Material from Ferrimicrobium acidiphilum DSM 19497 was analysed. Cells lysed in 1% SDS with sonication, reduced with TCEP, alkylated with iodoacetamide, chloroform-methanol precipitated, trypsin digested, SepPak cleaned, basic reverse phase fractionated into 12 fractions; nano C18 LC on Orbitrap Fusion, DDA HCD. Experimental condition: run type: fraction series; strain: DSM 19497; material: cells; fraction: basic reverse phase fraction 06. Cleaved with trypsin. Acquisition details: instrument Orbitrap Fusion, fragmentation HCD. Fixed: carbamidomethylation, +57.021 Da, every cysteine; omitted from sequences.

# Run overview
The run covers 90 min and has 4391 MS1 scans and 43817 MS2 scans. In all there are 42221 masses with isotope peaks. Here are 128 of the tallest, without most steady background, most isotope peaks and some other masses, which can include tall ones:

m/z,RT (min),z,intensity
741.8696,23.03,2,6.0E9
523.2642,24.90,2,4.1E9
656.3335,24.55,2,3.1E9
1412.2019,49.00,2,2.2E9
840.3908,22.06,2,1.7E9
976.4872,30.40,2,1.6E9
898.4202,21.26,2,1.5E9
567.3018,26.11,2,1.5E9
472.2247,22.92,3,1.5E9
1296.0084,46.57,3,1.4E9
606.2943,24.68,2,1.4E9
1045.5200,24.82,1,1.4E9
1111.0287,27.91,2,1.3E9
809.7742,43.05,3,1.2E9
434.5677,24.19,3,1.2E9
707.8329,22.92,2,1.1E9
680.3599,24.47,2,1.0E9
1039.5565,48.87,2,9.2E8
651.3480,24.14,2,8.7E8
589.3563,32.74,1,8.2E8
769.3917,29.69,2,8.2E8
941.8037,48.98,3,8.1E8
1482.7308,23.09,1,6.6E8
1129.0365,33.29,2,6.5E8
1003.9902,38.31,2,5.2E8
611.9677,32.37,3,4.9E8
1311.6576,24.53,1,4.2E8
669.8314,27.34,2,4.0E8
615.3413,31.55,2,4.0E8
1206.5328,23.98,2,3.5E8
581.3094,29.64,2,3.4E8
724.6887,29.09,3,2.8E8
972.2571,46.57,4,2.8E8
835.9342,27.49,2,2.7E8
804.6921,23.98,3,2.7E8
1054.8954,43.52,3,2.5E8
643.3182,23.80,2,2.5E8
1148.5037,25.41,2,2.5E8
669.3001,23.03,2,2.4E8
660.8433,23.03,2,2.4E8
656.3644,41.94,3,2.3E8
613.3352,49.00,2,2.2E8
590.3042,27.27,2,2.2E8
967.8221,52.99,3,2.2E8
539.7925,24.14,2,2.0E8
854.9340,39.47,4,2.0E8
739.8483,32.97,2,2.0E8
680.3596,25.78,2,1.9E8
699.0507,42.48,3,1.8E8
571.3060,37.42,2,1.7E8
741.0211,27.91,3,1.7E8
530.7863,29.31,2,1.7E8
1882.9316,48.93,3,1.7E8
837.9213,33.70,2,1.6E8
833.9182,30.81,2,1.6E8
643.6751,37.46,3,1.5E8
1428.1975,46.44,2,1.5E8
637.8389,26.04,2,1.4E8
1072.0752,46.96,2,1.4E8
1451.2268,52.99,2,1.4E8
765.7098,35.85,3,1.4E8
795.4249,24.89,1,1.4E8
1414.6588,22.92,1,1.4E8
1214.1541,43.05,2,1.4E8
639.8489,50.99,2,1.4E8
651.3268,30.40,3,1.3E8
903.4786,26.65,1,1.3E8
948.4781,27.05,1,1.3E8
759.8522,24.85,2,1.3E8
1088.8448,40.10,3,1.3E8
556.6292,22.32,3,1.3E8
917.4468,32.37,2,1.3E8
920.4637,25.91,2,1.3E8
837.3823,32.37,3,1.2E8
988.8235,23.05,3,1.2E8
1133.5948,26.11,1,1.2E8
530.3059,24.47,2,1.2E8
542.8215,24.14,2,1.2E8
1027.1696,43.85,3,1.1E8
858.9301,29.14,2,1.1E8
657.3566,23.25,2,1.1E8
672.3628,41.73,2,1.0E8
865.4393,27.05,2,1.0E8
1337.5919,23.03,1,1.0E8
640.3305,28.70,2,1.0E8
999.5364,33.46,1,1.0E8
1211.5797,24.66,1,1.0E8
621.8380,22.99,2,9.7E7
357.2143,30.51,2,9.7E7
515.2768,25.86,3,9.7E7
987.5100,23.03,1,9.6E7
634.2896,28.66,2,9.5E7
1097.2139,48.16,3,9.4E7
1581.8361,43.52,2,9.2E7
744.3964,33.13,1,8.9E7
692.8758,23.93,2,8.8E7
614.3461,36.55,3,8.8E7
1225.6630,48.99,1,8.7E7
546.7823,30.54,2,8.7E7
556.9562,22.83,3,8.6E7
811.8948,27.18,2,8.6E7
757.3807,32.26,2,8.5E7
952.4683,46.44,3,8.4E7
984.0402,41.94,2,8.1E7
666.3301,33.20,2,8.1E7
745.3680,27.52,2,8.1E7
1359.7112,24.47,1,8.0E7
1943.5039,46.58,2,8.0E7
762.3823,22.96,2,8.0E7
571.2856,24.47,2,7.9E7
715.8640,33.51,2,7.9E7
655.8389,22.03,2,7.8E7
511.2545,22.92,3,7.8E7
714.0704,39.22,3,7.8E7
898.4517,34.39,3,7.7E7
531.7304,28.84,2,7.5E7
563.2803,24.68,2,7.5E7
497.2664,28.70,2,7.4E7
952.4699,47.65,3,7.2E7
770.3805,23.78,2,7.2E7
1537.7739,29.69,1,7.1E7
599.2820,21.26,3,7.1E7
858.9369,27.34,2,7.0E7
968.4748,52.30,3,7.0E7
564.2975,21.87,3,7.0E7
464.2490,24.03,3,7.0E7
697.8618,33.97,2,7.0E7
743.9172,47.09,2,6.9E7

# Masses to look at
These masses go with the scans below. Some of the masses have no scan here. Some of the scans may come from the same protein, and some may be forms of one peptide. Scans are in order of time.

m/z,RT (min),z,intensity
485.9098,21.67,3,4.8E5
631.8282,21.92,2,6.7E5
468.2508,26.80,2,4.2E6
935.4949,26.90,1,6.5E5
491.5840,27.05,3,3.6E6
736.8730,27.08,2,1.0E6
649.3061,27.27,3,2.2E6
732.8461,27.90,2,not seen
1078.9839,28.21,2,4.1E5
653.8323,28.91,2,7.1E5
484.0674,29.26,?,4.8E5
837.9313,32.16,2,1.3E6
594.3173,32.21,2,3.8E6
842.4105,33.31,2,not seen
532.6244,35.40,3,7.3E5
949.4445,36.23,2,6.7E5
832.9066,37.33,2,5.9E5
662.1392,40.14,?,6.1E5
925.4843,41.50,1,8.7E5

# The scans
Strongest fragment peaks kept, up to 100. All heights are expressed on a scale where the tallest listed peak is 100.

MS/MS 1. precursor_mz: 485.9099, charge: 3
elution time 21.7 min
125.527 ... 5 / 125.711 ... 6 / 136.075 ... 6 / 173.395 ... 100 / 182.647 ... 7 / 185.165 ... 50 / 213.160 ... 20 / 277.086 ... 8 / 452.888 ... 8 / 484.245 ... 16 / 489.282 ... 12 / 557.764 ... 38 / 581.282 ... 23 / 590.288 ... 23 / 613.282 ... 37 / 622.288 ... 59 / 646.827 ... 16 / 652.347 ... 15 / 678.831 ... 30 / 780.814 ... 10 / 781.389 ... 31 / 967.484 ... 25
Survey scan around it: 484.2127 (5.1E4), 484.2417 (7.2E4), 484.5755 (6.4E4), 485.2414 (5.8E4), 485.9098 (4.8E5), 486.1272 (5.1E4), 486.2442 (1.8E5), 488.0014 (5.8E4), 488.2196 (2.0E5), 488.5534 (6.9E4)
What it could be:
- VLEM(+15.99)SVEYAKDR (99%)
Protein: Acyl-CoA dehydrogenase (acdA1, A0A0D8FY89)
Identified fragments: 489.28 = y4 | 652.35 = y5 | 781.39 = y6 | 967.48 = y8 | 484.25 = y8²⁺ | 557.76 = y9²⁺ | 622.29 = y10²⁺ | 678.83 = y11²⁺ | 452.89 = y11³⁺ | 213.16 = b2 | 590.29 = y10-CH4SO²⁺ | 613.28 = y10-H2O²⁺ | 646.83 = y11-CH4SO²⁺ | 185.17 = a2 | 277.09 = internal EM(+15.99) | 136.08 = imm. Y

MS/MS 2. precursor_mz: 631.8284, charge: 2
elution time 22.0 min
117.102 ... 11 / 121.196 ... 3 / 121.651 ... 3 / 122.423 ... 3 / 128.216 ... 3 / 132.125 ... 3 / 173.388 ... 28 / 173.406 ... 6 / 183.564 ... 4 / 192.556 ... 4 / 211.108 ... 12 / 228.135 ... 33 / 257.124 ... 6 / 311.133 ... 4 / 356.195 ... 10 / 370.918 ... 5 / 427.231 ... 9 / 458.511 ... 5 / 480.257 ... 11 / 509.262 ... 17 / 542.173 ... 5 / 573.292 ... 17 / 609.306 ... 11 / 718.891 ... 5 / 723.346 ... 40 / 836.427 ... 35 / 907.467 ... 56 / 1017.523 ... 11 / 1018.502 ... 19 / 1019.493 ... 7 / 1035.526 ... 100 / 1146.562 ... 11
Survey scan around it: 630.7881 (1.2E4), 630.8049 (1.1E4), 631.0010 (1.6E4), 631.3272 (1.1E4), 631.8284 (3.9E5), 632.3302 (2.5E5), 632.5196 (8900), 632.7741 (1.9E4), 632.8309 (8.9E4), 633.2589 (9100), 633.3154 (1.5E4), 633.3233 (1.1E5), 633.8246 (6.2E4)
What it could be:
- VQQAINEAYAR (99%)
Protein: NADH-quinone oxidoreductase subunit 1 (nqo1, A0A0D8FWY3)
Identified fragments: 480.26 = y4 | 609.31 = y5 | 723.35 = y6 | 836.43 = y7 | 907.47 = y8 | 1035.53 = y9 | 228.14 = b2 | 356.20 = b3 | 427.23 = b4 | 1017.52 = y9-H2O | 1018.50 = y9-NH3 | 509.26 = y9-H2O²⁺ | 1146.56 = y10-NH3 | 573.29 = y10-H2O²⁺ | 211.11 = b2-NH3 | 257.12 = internal QQ

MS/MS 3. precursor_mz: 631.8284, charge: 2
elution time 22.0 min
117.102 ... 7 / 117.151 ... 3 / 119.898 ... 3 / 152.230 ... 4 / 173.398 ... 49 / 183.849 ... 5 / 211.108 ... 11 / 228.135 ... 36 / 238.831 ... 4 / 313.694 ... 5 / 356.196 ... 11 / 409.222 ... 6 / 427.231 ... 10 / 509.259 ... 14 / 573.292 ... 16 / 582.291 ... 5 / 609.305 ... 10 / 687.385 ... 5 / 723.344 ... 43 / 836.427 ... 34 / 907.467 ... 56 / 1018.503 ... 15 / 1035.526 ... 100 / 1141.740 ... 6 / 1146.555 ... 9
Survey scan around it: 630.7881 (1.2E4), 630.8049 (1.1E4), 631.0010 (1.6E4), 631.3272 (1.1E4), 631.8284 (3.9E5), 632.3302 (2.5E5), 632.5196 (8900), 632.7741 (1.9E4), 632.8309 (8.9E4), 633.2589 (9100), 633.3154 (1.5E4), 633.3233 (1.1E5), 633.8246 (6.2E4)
Same precursor as scan 2 and at about the same time. Recurring here: that scan's b2, b3, b4, y5, y6, y7, y8 and y9.
What it could be:
- VQQAINEAYAR (99%)
Protein: NADH-quinone oxidoreductase subunit 1 (nqo1, A0A0D8FWY3)
Identified fragments: 409.22 = y3 | 609.31 = y5 | 723.34 = y6 | 836.43 = y7 | 907.47 = y8 | 1035.53 = y9 | 582.29 = y10²⁺ | 228.14 = b2 | 356.20 = b3 | 427.23 = b4 | 1018.50 = y9-NH3 | 509.26 = y9-H2O²⁺ | 1146.56 = y10-NH3 | 573.29 = y10-H2O²⁺ | 211.11 = b2-NH3

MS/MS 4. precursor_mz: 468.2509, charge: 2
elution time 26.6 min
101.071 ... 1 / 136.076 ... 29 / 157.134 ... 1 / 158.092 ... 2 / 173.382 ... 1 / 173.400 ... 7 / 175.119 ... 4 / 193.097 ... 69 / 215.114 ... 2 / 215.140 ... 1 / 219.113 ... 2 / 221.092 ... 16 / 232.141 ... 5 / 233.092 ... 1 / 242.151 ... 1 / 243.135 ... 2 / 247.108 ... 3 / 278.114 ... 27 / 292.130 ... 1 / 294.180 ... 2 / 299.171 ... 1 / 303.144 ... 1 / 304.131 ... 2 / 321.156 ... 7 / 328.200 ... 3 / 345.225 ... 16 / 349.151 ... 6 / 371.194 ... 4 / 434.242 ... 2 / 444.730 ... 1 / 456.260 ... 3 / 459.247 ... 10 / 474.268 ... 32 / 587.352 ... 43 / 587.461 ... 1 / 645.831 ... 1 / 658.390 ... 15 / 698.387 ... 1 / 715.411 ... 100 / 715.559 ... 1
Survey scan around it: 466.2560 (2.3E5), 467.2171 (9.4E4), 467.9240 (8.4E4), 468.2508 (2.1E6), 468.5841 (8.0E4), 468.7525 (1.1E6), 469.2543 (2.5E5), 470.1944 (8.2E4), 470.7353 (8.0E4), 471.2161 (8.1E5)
What it could be:
- GYGAIEIGR (99%)
Protein: histidine kinase (mprB, A0A0D8FXP7)
Identified fragments: 175.12 = y1 | 232.14 = y2 | 345.23 = y3 | 474.27 = y4 | 587.35 = y5 | 294.18 = y5²⁺ | 658.39 = y6 | 715.41 = y7 | 221.09 = b2 | 278.11 = b3 | 349.15 = b4 | 158.09 = y1-NH3 | 215.11 = y2-NH3 | 328.20 = y3-NH3 | 456.26 = y4-H2O | 698.39 = y7-NH3 | 193.10 = a2 | 321.16 = a4 | 459.25 = precursor-H2O²⁺ | 215.14 = internal IE-CO | 242.15 = internal GAI | 243.14 = internal IE | 292.13 = internal YGA | 371.19 = internal GAIE | 136.08 = imm. Y

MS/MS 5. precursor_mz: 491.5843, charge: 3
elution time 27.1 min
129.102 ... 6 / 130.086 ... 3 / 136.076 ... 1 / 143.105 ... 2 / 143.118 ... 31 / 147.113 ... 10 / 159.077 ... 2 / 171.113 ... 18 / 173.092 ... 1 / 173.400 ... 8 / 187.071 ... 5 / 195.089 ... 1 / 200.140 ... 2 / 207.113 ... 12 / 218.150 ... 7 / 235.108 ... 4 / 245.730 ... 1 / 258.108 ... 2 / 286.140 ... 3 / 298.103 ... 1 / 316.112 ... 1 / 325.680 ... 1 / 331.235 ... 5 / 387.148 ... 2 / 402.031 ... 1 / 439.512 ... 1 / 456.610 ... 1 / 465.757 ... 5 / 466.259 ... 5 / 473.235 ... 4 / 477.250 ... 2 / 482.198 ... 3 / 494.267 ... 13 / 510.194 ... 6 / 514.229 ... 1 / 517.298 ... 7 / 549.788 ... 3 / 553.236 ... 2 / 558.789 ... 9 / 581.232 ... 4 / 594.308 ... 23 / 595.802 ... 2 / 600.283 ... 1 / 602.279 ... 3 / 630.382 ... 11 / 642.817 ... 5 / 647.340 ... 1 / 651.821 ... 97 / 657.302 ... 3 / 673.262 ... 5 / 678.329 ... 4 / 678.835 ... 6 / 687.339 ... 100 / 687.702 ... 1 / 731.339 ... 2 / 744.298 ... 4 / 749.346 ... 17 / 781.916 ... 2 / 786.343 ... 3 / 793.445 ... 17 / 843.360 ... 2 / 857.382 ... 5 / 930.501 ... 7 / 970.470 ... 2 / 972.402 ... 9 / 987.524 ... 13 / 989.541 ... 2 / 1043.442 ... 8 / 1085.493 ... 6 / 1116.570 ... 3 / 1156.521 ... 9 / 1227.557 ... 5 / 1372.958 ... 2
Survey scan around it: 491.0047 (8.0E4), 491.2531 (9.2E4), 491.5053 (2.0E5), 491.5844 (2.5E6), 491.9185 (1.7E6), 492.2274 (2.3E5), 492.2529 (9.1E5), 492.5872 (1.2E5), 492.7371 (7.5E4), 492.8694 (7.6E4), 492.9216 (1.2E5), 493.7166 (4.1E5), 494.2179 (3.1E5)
What it could be:
- VADAEGHYLGELAK (99%)
Protein: Formate hydrogenlyase subunit 5 (hycE, A0A0D8FQX4)
Identified fragments: 147.11 = y1 | 218.15 = y2 | 331.24 = y3 | 517.30 = y5 | 630.38 = y6 | 793.45 = y7 | 930.50 = y8 | 465.76 = y8²⁺ | 987.52 = y9 | 494.27 = y9²⁺ | 1116.57 = y10 | 558.79 = y10²⁺ | 594.31 = y11²⁺ | 651.82 = y12²⁺ | 687.34 = y13²⁺ | 171.11 = b2 | 286.14 = b3 | 843.36 = b8 | 129.10 = y1-H2O | 130.09 = y1-NH3 | 200.14 = y2-H2O | 549.79 = y10-H2O²⁺ | 642.82 = y12-H2O²⁺ | 678.33 = y13-H2O²⁺ | 143.12 = a2 | 159.08 = internal AD-CO | 187.07 = internal AD | 195.09 = internal GH | 258.11 = internal ADA | 298.10 = internal DAE-H2O | 316.11 = internal DAE | 136.08 = imm. Y | 466.26 = y8²⁺ isotope | 678.84 = y13-H2O²⁺ isotope

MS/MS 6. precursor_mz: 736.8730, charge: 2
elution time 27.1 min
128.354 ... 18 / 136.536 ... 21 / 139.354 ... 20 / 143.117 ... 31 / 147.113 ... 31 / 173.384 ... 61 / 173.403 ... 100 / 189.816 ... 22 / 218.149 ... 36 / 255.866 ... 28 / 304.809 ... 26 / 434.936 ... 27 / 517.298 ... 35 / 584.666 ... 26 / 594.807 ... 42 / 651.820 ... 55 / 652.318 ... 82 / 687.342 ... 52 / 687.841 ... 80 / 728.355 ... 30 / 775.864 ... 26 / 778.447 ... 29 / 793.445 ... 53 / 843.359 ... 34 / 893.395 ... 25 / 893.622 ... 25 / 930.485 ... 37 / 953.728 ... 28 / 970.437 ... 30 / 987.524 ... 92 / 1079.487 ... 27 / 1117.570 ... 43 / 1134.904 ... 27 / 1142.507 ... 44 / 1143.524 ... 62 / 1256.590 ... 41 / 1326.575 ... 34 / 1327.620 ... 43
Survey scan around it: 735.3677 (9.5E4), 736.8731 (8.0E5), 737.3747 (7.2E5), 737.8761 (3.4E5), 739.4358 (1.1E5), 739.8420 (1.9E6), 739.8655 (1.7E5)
Same neutral mass as scan 5, in a different charge state and at about the same time. Shared peaks include that scan's b8, y1, y2, y5, y7, y9, y12²⁺ and y13²⁺.
What it could be:
- VADAEGHYLGELAK (99%)
Protein: Formate hydrogenlyase subunit 5 (hycE, A0A0D8FQX4)
Identified fragments: 147.11 = y1 | 218.15 = y2 | 517.30 = y5 | 793.45 = y7 | 987.52 = y9 | 651.82 = y12²⁺ | 687.34 = y13²⁺ | 843.36 = b8 | 1142.51 = b11 | 143.12 = a2 | 728.36 = precursor-NH3²⁺ | 652.32 = y12²⁺ isotope | 687.84 = y13²⁺ isotope

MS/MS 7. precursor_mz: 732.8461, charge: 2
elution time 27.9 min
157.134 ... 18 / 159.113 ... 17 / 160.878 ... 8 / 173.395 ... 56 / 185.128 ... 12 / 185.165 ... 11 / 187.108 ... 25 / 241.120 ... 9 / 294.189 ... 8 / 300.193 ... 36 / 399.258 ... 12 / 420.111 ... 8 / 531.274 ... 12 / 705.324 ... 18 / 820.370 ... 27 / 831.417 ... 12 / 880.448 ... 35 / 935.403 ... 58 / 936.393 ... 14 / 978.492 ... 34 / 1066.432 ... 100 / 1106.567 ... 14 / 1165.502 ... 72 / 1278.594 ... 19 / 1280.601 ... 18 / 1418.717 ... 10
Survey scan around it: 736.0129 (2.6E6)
What it could be:
- SVIVMDDSSCPVR (99%)
Protein: NADH-quinone oxidoreductase subunit 1 (nqo1, A0A0D8FWY3)
Identified fragments: 531.27 = y4 | 705.32 = y6 | 820.37 = y7 | 935.40 = y8 | 1066.43 = y9 | 1165.50 = y10 | 1278.59 = y11 | 187.11 = b2 | 300.19 = b3 | 399.26 = b4 | 159.11 = a2

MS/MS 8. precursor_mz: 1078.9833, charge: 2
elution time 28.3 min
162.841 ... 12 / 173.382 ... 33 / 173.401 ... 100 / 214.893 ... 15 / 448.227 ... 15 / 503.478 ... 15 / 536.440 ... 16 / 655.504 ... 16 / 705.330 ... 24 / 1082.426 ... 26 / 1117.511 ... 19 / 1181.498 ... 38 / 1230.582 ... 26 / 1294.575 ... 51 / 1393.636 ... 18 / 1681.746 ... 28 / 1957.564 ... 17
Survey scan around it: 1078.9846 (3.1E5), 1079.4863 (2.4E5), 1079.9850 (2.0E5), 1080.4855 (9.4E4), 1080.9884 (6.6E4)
What it could be:
- AGSM(+15.99)LGSGSVIVM(+15.99)DDSSCPVR (90%)
Protein: NADH-quinone oxidoreductase subunit 1 (nqo1, A0A0D8FWY3)
Identified fragments: 705.33 = y6 | 1082.43 = y9 | 1181.50 = y10 | 1294.58 = y11 | 1393.64 = y12 | 1681.75 = y16 | 1230.58 = y11-CH4SO

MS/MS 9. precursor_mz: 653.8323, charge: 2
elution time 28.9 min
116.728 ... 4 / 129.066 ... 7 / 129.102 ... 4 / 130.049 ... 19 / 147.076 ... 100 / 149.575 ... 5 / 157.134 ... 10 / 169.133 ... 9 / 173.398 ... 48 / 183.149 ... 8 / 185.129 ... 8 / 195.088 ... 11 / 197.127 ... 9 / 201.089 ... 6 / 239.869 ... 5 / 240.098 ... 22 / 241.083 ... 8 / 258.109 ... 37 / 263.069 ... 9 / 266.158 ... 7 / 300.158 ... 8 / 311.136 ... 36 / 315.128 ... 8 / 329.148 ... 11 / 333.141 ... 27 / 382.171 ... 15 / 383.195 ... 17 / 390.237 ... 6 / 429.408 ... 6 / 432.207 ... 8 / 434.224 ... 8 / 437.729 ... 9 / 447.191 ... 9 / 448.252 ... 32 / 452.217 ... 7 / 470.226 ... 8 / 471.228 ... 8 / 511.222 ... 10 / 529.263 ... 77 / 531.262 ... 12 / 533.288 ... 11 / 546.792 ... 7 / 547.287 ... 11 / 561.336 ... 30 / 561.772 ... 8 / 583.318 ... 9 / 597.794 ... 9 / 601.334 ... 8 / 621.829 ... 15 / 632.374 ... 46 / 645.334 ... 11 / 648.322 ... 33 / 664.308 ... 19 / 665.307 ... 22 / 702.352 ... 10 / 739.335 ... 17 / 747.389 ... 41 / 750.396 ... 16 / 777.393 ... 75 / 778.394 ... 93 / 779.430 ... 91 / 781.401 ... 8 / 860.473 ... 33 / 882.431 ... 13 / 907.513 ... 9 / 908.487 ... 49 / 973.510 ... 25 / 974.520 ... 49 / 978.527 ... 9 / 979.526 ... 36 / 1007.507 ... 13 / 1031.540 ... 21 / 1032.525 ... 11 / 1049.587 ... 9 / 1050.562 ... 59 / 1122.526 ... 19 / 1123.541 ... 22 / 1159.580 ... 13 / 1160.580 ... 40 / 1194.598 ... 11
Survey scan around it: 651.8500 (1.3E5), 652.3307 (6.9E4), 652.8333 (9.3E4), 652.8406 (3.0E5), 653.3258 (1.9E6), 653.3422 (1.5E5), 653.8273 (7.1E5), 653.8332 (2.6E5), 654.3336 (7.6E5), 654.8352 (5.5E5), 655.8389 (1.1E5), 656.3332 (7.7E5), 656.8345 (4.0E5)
What it could be:
- LADM(+15.99)LVDVESAK (90%)
Protein: Acyl-CoA dehydrogenase (acdA1, A0A0D8FY89)
Identified fragments: 434.22 = y4 | 533.29 = y5 | 648.32 = y6 | 747.39 = y7 | 860.47 = y8 | 1007.51 = y9 | 1122.53 = y10 | 561.77 = y10²⁺ | 185.13 = b2 | 300.16 = b3 | 447.19 = b4 | 129.10 = y1-H2O | 383.20 = b4-CH4SO | 157.13 = a2 | 621.83 = precursor-CH4SO²⁺

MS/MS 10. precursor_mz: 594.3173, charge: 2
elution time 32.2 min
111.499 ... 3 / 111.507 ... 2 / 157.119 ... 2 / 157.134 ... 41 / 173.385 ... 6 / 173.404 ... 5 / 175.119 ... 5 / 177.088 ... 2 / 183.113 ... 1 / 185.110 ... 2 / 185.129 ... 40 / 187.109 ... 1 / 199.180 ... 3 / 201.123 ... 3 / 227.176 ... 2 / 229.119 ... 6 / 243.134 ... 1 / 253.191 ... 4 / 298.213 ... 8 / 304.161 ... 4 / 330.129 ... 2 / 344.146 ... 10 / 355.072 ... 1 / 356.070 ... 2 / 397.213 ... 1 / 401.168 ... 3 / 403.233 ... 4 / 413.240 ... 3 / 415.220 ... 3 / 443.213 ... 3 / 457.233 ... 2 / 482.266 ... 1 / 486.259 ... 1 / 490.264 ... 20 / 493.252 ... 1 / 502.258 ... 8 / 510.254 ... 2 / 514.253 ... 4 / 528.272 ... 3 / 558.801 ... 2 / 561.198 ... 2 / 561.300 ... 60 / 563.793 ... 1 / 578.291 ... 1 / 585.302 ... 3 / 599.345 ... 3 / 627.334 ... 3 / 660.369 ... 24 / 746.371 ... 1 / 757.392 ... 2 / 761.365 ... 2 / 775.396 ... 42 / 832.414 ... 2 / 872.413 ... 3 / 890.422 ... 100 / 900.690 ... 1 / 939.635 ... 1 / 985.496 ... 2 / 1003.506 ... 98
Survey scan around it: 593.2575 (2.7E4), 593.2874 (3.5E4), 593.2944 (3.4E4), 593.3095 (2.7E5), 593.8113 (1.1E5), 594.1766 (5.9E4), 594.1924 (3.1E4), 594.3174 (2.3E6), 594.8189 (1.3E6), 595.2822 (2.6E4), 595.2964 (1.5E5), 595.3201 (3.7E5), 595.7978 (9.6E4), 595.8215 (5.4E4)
What it could be:
- ALLDDVASVER (99%)
Protein: Inner membrane protein YccS (yccS2, A0A0D8FUN3)
Identified fragments: 175.12 = y1 | 304.16 = y2 | 403.23 = y3 | 490.26 = y4 | 561.30 = y5 | 660.37 = y6 | 775.40 = y7 | 890.42 = y8 | 1003.51 = y9 | 502.26 = y9²⁺ | 558.80 = y10²⁺ | 185.13 = b2 | 298.21 = b3 | 413.24 = b4 | 528.27 = b5 | 627.33 = b6 | 757.39 = y7-H2O | 872.41 = y8-H2O | 985.50 = y9-H2O | 493.25 = y9-H2O²⁺ | 510.25 = b5-H2O | 157.13 = a2 | 599.35 = a6 | 187.11 = internal SV | 199.18 = internal LL-CO | 201.12 = internal LD-CO | 227.18 = internal LL | 229.12 = internal LD | 330.13 = internal DDV | 344.15 = internal LDD | 401.17 = internal DDVA | 443.21 = internal LDDV | 457.23 = internal LLDD

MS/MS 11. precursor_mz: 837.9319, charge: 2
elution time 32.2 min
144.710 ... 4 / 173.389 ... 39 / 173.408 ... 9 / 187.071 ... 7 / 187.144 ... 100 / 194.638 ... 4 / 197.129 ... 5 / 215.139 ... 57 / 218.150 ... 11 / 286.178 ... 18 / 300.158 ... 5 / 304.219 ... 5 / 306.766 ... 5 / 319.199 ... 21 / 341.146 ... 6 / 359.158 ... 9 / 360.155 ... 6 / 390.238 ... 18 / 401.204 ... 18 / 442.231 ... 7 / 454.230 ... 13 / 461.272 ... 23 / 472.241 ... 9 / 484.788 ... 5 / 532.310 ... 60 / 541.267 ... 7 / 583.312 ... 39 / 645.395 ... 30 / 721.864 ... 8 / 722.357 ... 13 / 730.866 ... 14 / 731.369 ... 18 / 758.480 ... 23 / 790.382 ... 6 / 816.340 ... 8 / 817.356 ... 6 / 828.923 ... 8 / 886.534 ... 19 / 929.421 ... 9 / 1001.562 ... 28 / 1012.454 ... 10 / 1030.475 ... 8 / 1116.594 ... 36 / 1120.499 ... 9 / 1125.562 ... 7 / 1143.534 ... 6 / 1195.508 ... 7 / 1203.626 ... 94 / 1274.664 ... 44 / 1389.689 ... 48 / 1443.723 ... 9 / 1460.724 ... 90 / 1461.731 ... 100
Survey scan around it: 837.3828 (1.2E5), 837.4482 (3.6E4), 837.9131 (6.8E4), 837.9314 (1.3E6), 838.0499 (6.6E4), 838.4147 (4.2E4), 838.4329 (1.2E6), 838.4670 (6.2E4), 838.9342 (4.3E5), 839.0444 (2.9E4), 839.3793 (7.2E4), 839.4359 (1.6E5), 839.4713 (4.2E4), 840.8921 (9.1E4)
What it could be:
- TIADASDDQLIAAATAK (99%)
Protein: Acyl-CoA dehydrogenase (acdA1, A0A0D8FY89)
Identified fragments: 218.15 = y2 | 319.20 = y3 | 390.24 = y4 | 461.27 = y5 | 532.31 = y6 | 645.40 = y7 | 758.48 = y8 | 886.53 = y9 | 1001.56 = y10 | 1116.59 = y11 | 1203.63 = y12 | 1274.66 = y13 | 1389.69 = y14 | 1460.72 = y15 | 730.87 = y15²⁺ | 215.14 = b2 | 286.18 = b3 | 401.20 = b4 | 472.24 = b5 | 1030.48 = b10 | 721.86 = y15-H2O²⁺ | 722.36 = y15-NH3²⁺ | 197.13 = b2-H2O | 454.23 = b5-H2O | 541.27 = b6-H2O | 1012.45 = b10-H2O | 187.14 = a2 | 828.92 = precursor-H2O²⁺ | 187.07 = internal AD | 300.16 = internal IAD | 731.37 = y15²⁺ isotope | 1461.73 = y15 isotope

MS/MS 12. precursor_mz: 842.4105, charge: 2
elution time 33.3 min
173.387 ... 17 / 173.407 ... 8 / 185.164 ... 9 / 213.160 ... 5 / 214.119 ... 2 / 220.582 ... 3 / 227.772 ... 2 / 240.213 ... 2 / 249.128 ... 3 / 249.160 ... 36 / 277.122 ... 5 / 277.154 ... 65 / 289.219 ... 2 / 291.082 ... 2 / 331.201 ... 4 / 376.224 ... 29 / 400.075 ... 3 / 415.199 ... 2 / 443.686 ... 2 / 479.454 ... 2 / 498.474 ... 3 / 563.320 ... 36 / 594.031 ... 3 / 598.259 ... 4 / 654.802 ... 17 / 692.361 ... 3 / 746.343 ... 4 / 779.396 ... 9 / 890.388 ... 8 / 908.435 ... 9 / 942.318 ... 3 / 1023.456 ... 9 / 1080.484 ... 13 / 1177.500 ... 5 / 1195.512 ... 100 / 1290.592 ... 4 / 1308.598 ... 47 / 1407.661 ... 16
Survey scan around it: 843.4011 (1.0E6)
What it could be:
- YLVIN(+0.98)GDESEPATFK (99%)
Protein: NADH-quinone oxidoreductase subunit 1 (nqo1, A0A0D8FWY3)
Identified fragments: 563.32 = y5 | 692.36 = y6 | 779.40 = y7 | 908.44 = y8 | 1023.46 = y9 | 1080.48 = y10 | 1195.51 = y11 | 598.26 = y11²⁺ | 1308.60 = y12 | 654.80 = y12²⁺ | 1407.66 = y13 | 277.15 = b2 | 376.22 = b3 | 1177.50 = y11-H2O | 1290.59 = y12-H2O | 249.16 = a2 | 185.16 = internal LV-CO | 213.16 = internal LV

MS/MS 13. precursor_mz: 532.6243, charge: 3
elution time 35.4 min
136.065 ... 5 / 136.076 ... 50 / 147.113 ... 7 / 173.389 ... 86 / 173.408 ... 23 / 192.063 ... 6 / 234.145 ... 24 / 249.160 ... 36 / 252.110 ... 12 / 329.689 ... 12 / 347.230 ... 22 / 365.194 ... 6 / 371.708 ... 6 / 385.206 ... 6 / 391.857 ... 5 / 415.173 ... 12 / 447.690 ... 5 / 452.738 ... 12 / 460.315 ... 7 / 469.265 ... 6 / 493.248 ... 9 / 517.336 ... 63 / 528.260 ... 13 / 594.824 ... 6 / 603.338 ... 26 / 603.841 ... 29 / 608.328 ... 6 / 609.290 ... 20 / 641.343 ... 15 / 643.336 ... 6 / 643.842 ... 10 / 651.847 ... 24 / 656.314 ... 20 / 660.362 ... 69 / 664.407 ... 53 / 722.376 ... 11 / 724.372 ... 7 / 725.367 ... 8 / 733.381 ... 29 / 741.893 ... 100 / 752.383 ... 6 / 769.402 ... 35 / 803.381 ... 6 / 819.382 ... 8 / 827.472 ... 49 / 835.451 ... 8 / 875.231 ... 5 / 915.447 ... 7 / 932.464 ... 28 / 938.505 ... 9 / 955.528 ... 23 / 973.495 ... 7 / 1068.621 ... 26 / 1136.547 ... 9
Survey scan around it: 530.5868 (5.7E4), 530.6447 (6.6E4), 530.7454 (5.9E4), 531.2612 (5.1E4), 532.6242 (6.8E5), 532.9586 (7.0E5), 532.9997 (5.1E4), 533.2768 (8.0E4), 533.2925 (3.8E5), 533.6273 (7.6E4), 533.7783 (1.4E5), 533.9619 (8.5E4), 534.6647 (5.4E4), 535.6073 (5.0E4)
What it could be:
- LYNHLQYFGLLSK (99%)
Protein: Formate hydrogenlyase subunit 5 (hycE, A0A0D8FQX4)
Identified fragments: 147.11 = y1 | 234.15 = y2 | 347.23 = y3 | 460.32 = y4 | 517.34 = y5 | 664.41 = y6 | 827.47 = y7 | 955.53 = y8 | 1068.62 = y9 | 603.34 = y10²⁺ | 660.36 = y11²⁺ | 741.89 = y12²⁺ | 528.26 = b4 | 641.34 = b5 | 769.40 = b6 | 385.21 = b6²⁺ | 932.46 = b7 | 1136.55 = b9 | 938.51 = y8-NH3 | 469.27 = y8-H2O²⁺ | 594.82 = y10-NH3²⁺ | 651.85 = y11-NH3²⁺ | 733.38 = y12-NH3²⁺ | 752.38 = b6-NH3 | 915.45 = b7-NH3 | 249.16 = a2 | 252.11 = internal NH | 365.19 = internal NHL | 415.17 = internal YNH | 136.08 = imm. Y | 603.84 = y10²⁺ isotope

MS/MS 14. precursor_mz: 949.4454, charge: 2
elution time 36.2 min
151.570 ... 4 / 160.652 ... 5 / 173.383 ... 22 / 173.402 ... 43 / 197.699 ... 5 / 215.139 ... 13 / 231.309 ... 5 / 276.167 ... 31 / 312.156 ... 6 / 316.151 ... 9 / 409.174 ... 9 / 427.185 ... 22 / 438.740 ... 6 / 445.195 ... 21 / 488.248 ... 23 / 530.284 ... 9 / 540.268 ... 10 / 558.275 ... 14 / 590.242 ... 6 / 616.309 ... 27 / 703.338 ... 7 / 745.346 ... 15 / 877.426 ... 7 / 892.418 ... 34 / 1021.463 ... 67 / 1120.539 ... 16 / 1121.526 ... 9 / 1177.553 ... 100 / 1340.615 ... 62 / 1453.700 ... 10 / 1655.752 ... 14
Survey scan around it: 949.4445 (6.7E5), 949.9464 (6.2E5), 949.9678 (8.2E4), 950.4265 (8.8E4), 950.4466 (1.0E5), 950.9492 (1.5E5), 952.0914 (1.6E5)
What it could be:
- EISDLYGVEFEGAPDTR (99%)
Protein: Formate hydrogenlyase subunit 5 (hycE, A0A0D8FQX4)
Identified fragments: 276.17 = y2 | 488.25 = y4 | 616.31 = y6 | 745.35 = y7 | 892.42 = y8 | 1021.46 = y9 | 1120.54 = y10 | 1177.55 = y11 | 1340.62 = y12 | 1453.70 = y13 | 1655.75 = y15 | 445.20 = b4 | 558.28 = b5 | 877.43 = b8 | 312.16 = b3-H2O | 427.19 = b4-H2O | 540.27 = b5-H2O | 703.34 = b6-H2O | 215.14 = a2 | 530.28 = a5 | 316.15 = internal ISD

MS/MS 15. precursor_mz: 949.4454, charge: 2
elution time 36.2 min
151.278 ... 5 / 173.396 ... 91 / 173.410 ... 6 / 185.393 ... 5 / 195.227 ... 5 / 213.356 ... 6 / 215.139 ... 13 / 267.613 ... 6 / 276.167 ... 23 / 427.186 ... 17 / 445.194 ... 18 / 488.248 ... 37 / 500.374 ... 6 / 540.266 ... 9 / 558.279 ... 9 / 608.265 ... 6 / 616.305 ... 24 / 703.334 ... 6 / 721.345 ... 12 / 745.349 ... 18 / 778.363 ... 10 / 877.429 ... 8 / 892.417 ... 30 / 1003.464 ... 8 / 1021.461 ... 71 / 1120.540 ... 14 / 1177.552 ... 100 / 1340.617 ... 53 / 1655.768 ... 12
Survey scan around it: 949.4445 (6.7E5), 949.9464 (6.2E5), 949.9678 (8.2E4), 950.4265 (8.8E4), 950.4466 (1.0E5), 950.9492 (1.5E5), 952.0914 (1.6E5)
Same precursor as scan 14 and at about the same time. Recurring here: scan 14's y6, y7, y8, y9, y10, y11, y12 and y15.
What it could be:
- EISDLYGVEFEGAPDTR (99%)
Protein: Formate hydrogenlyase subunit 5 (hycE, A0A0D8FQX4)
Identified fragments: 276.17 = y2 | 488.25 = y4 | 616.31 = y6 | 745.35 = y7 | 892.42 = y8 | 1021.46 = y9 | 1120.54 = y10 | 1177.55 = y11 | 1340.62 = y12 | 1655.77 = y15 | 445.19 = b4 | 558.28 = b5 | 721.35 = b6 | 778.36 = b7 | 877.43 = b8 | 427.19 = b4-H2O | 540.27 = b5-H2O | 703.33 = b6-H2O | 215.14 = a2

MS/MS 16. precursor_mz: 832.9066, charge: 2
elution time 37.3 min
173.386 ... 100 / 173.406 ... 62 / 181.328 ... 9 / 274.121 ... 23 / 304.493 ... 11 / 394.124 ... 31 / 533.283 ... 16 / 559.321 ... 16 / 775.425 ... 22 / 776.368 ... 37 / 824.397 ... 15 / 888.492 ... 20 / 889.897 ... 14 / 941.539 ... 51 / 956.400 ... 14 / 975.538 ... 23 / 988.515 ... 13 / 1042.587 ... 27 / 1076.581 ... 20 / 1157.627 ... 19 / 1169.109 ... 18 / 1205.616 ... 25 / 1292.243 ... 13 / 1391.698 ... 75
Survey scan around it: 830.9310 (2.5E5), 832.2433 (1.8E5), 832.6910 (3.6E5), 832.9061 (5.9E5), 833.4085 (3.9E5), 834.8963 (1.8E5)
What it could be:
- ICGEETSLIESLEGK (99%)
Protein: NADH-quinone oxidoreductase subunit 1 (nqo1, A0A0D8FWY3)
Identified fragments: 533.28 = y5 | 775.43 = y7 | 888.49 = y8 | 975.54 = y9 | 1076.58 = y10 | 1205.62 = y11 | 1391.70 = y13 | 776.37 = y14²⁺ | 274.12 = b2 | 824.40 = precursor-NH3²⁺

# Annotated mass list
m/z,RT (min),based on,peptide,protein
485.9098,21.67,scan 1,VLEM(+15.99)SVEYAKDR,acdA1
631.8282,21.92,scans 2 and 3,VQQAINEAYAR,nqo1
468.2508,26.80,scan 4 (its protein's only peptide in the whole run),GYGAIEIGR,mprB (rests on one peptide)
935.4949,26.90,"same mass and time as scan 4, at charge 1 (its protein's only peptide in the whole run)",GYGAIEIGR,mprB (rests on one peptide)
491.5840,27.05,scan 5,VADAEGHYLGELAK,hycE
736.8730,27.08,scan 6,VADAEGHYLGELAK,hycE
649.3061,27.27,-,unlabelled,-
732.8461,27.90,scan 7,SVIVMDDSSCPVR,nqo1
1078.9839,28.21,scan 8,AGSM(+15.99)LGSGSVIVM(+15.99)DDSSCPVR,nqo1
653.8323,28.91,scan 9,LADM(+15.99)LVDVESAK,acdA1
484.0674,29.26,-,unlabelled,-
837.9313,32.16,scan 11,TIADASDDQLIAAATAK,acdA1
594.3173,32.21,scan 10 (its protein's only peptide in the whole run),ALLDDVASVER,yccS2 (rests on one peptide)
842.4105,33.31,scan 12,YLVIN(+0.98)GDESEPATFK,nqo1
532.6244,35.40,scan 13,LYNHLQYFGLLSK,hycE
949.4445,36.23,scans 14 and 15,EISDLYGVEFEGAPDTR,hycE
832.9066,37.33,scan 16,ICGEETSLIESLEGK,nqo1
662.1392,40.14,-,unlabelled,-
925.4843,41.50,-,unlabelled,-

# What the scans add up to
- Scans 1, 9 and 11: 3 peptides of Acyl-CoA dehydrogenase (acdA1, A0A0D8FY89). These scans cover residues 248-259, 276-287 and 296-312 of its 373 residues.
- Scans 2, 3, 7, 8, 12 and 16: 5 peptides of NADH-quinone oxidoreductase subunit 1 (nqo1, A0A0D8FWY3). These scans cover residues 75-89, 132-142, 168-182 and 310-330 of its 431 residues.
- Scans 5, 6, 13, 14 and 15: 3 peptides of Formate hydrogenlyase subunit 5 (hycE, A0A0D8FQX4). These scans cover residues 91-107, 250-262 and 268-281 of its 504 residues.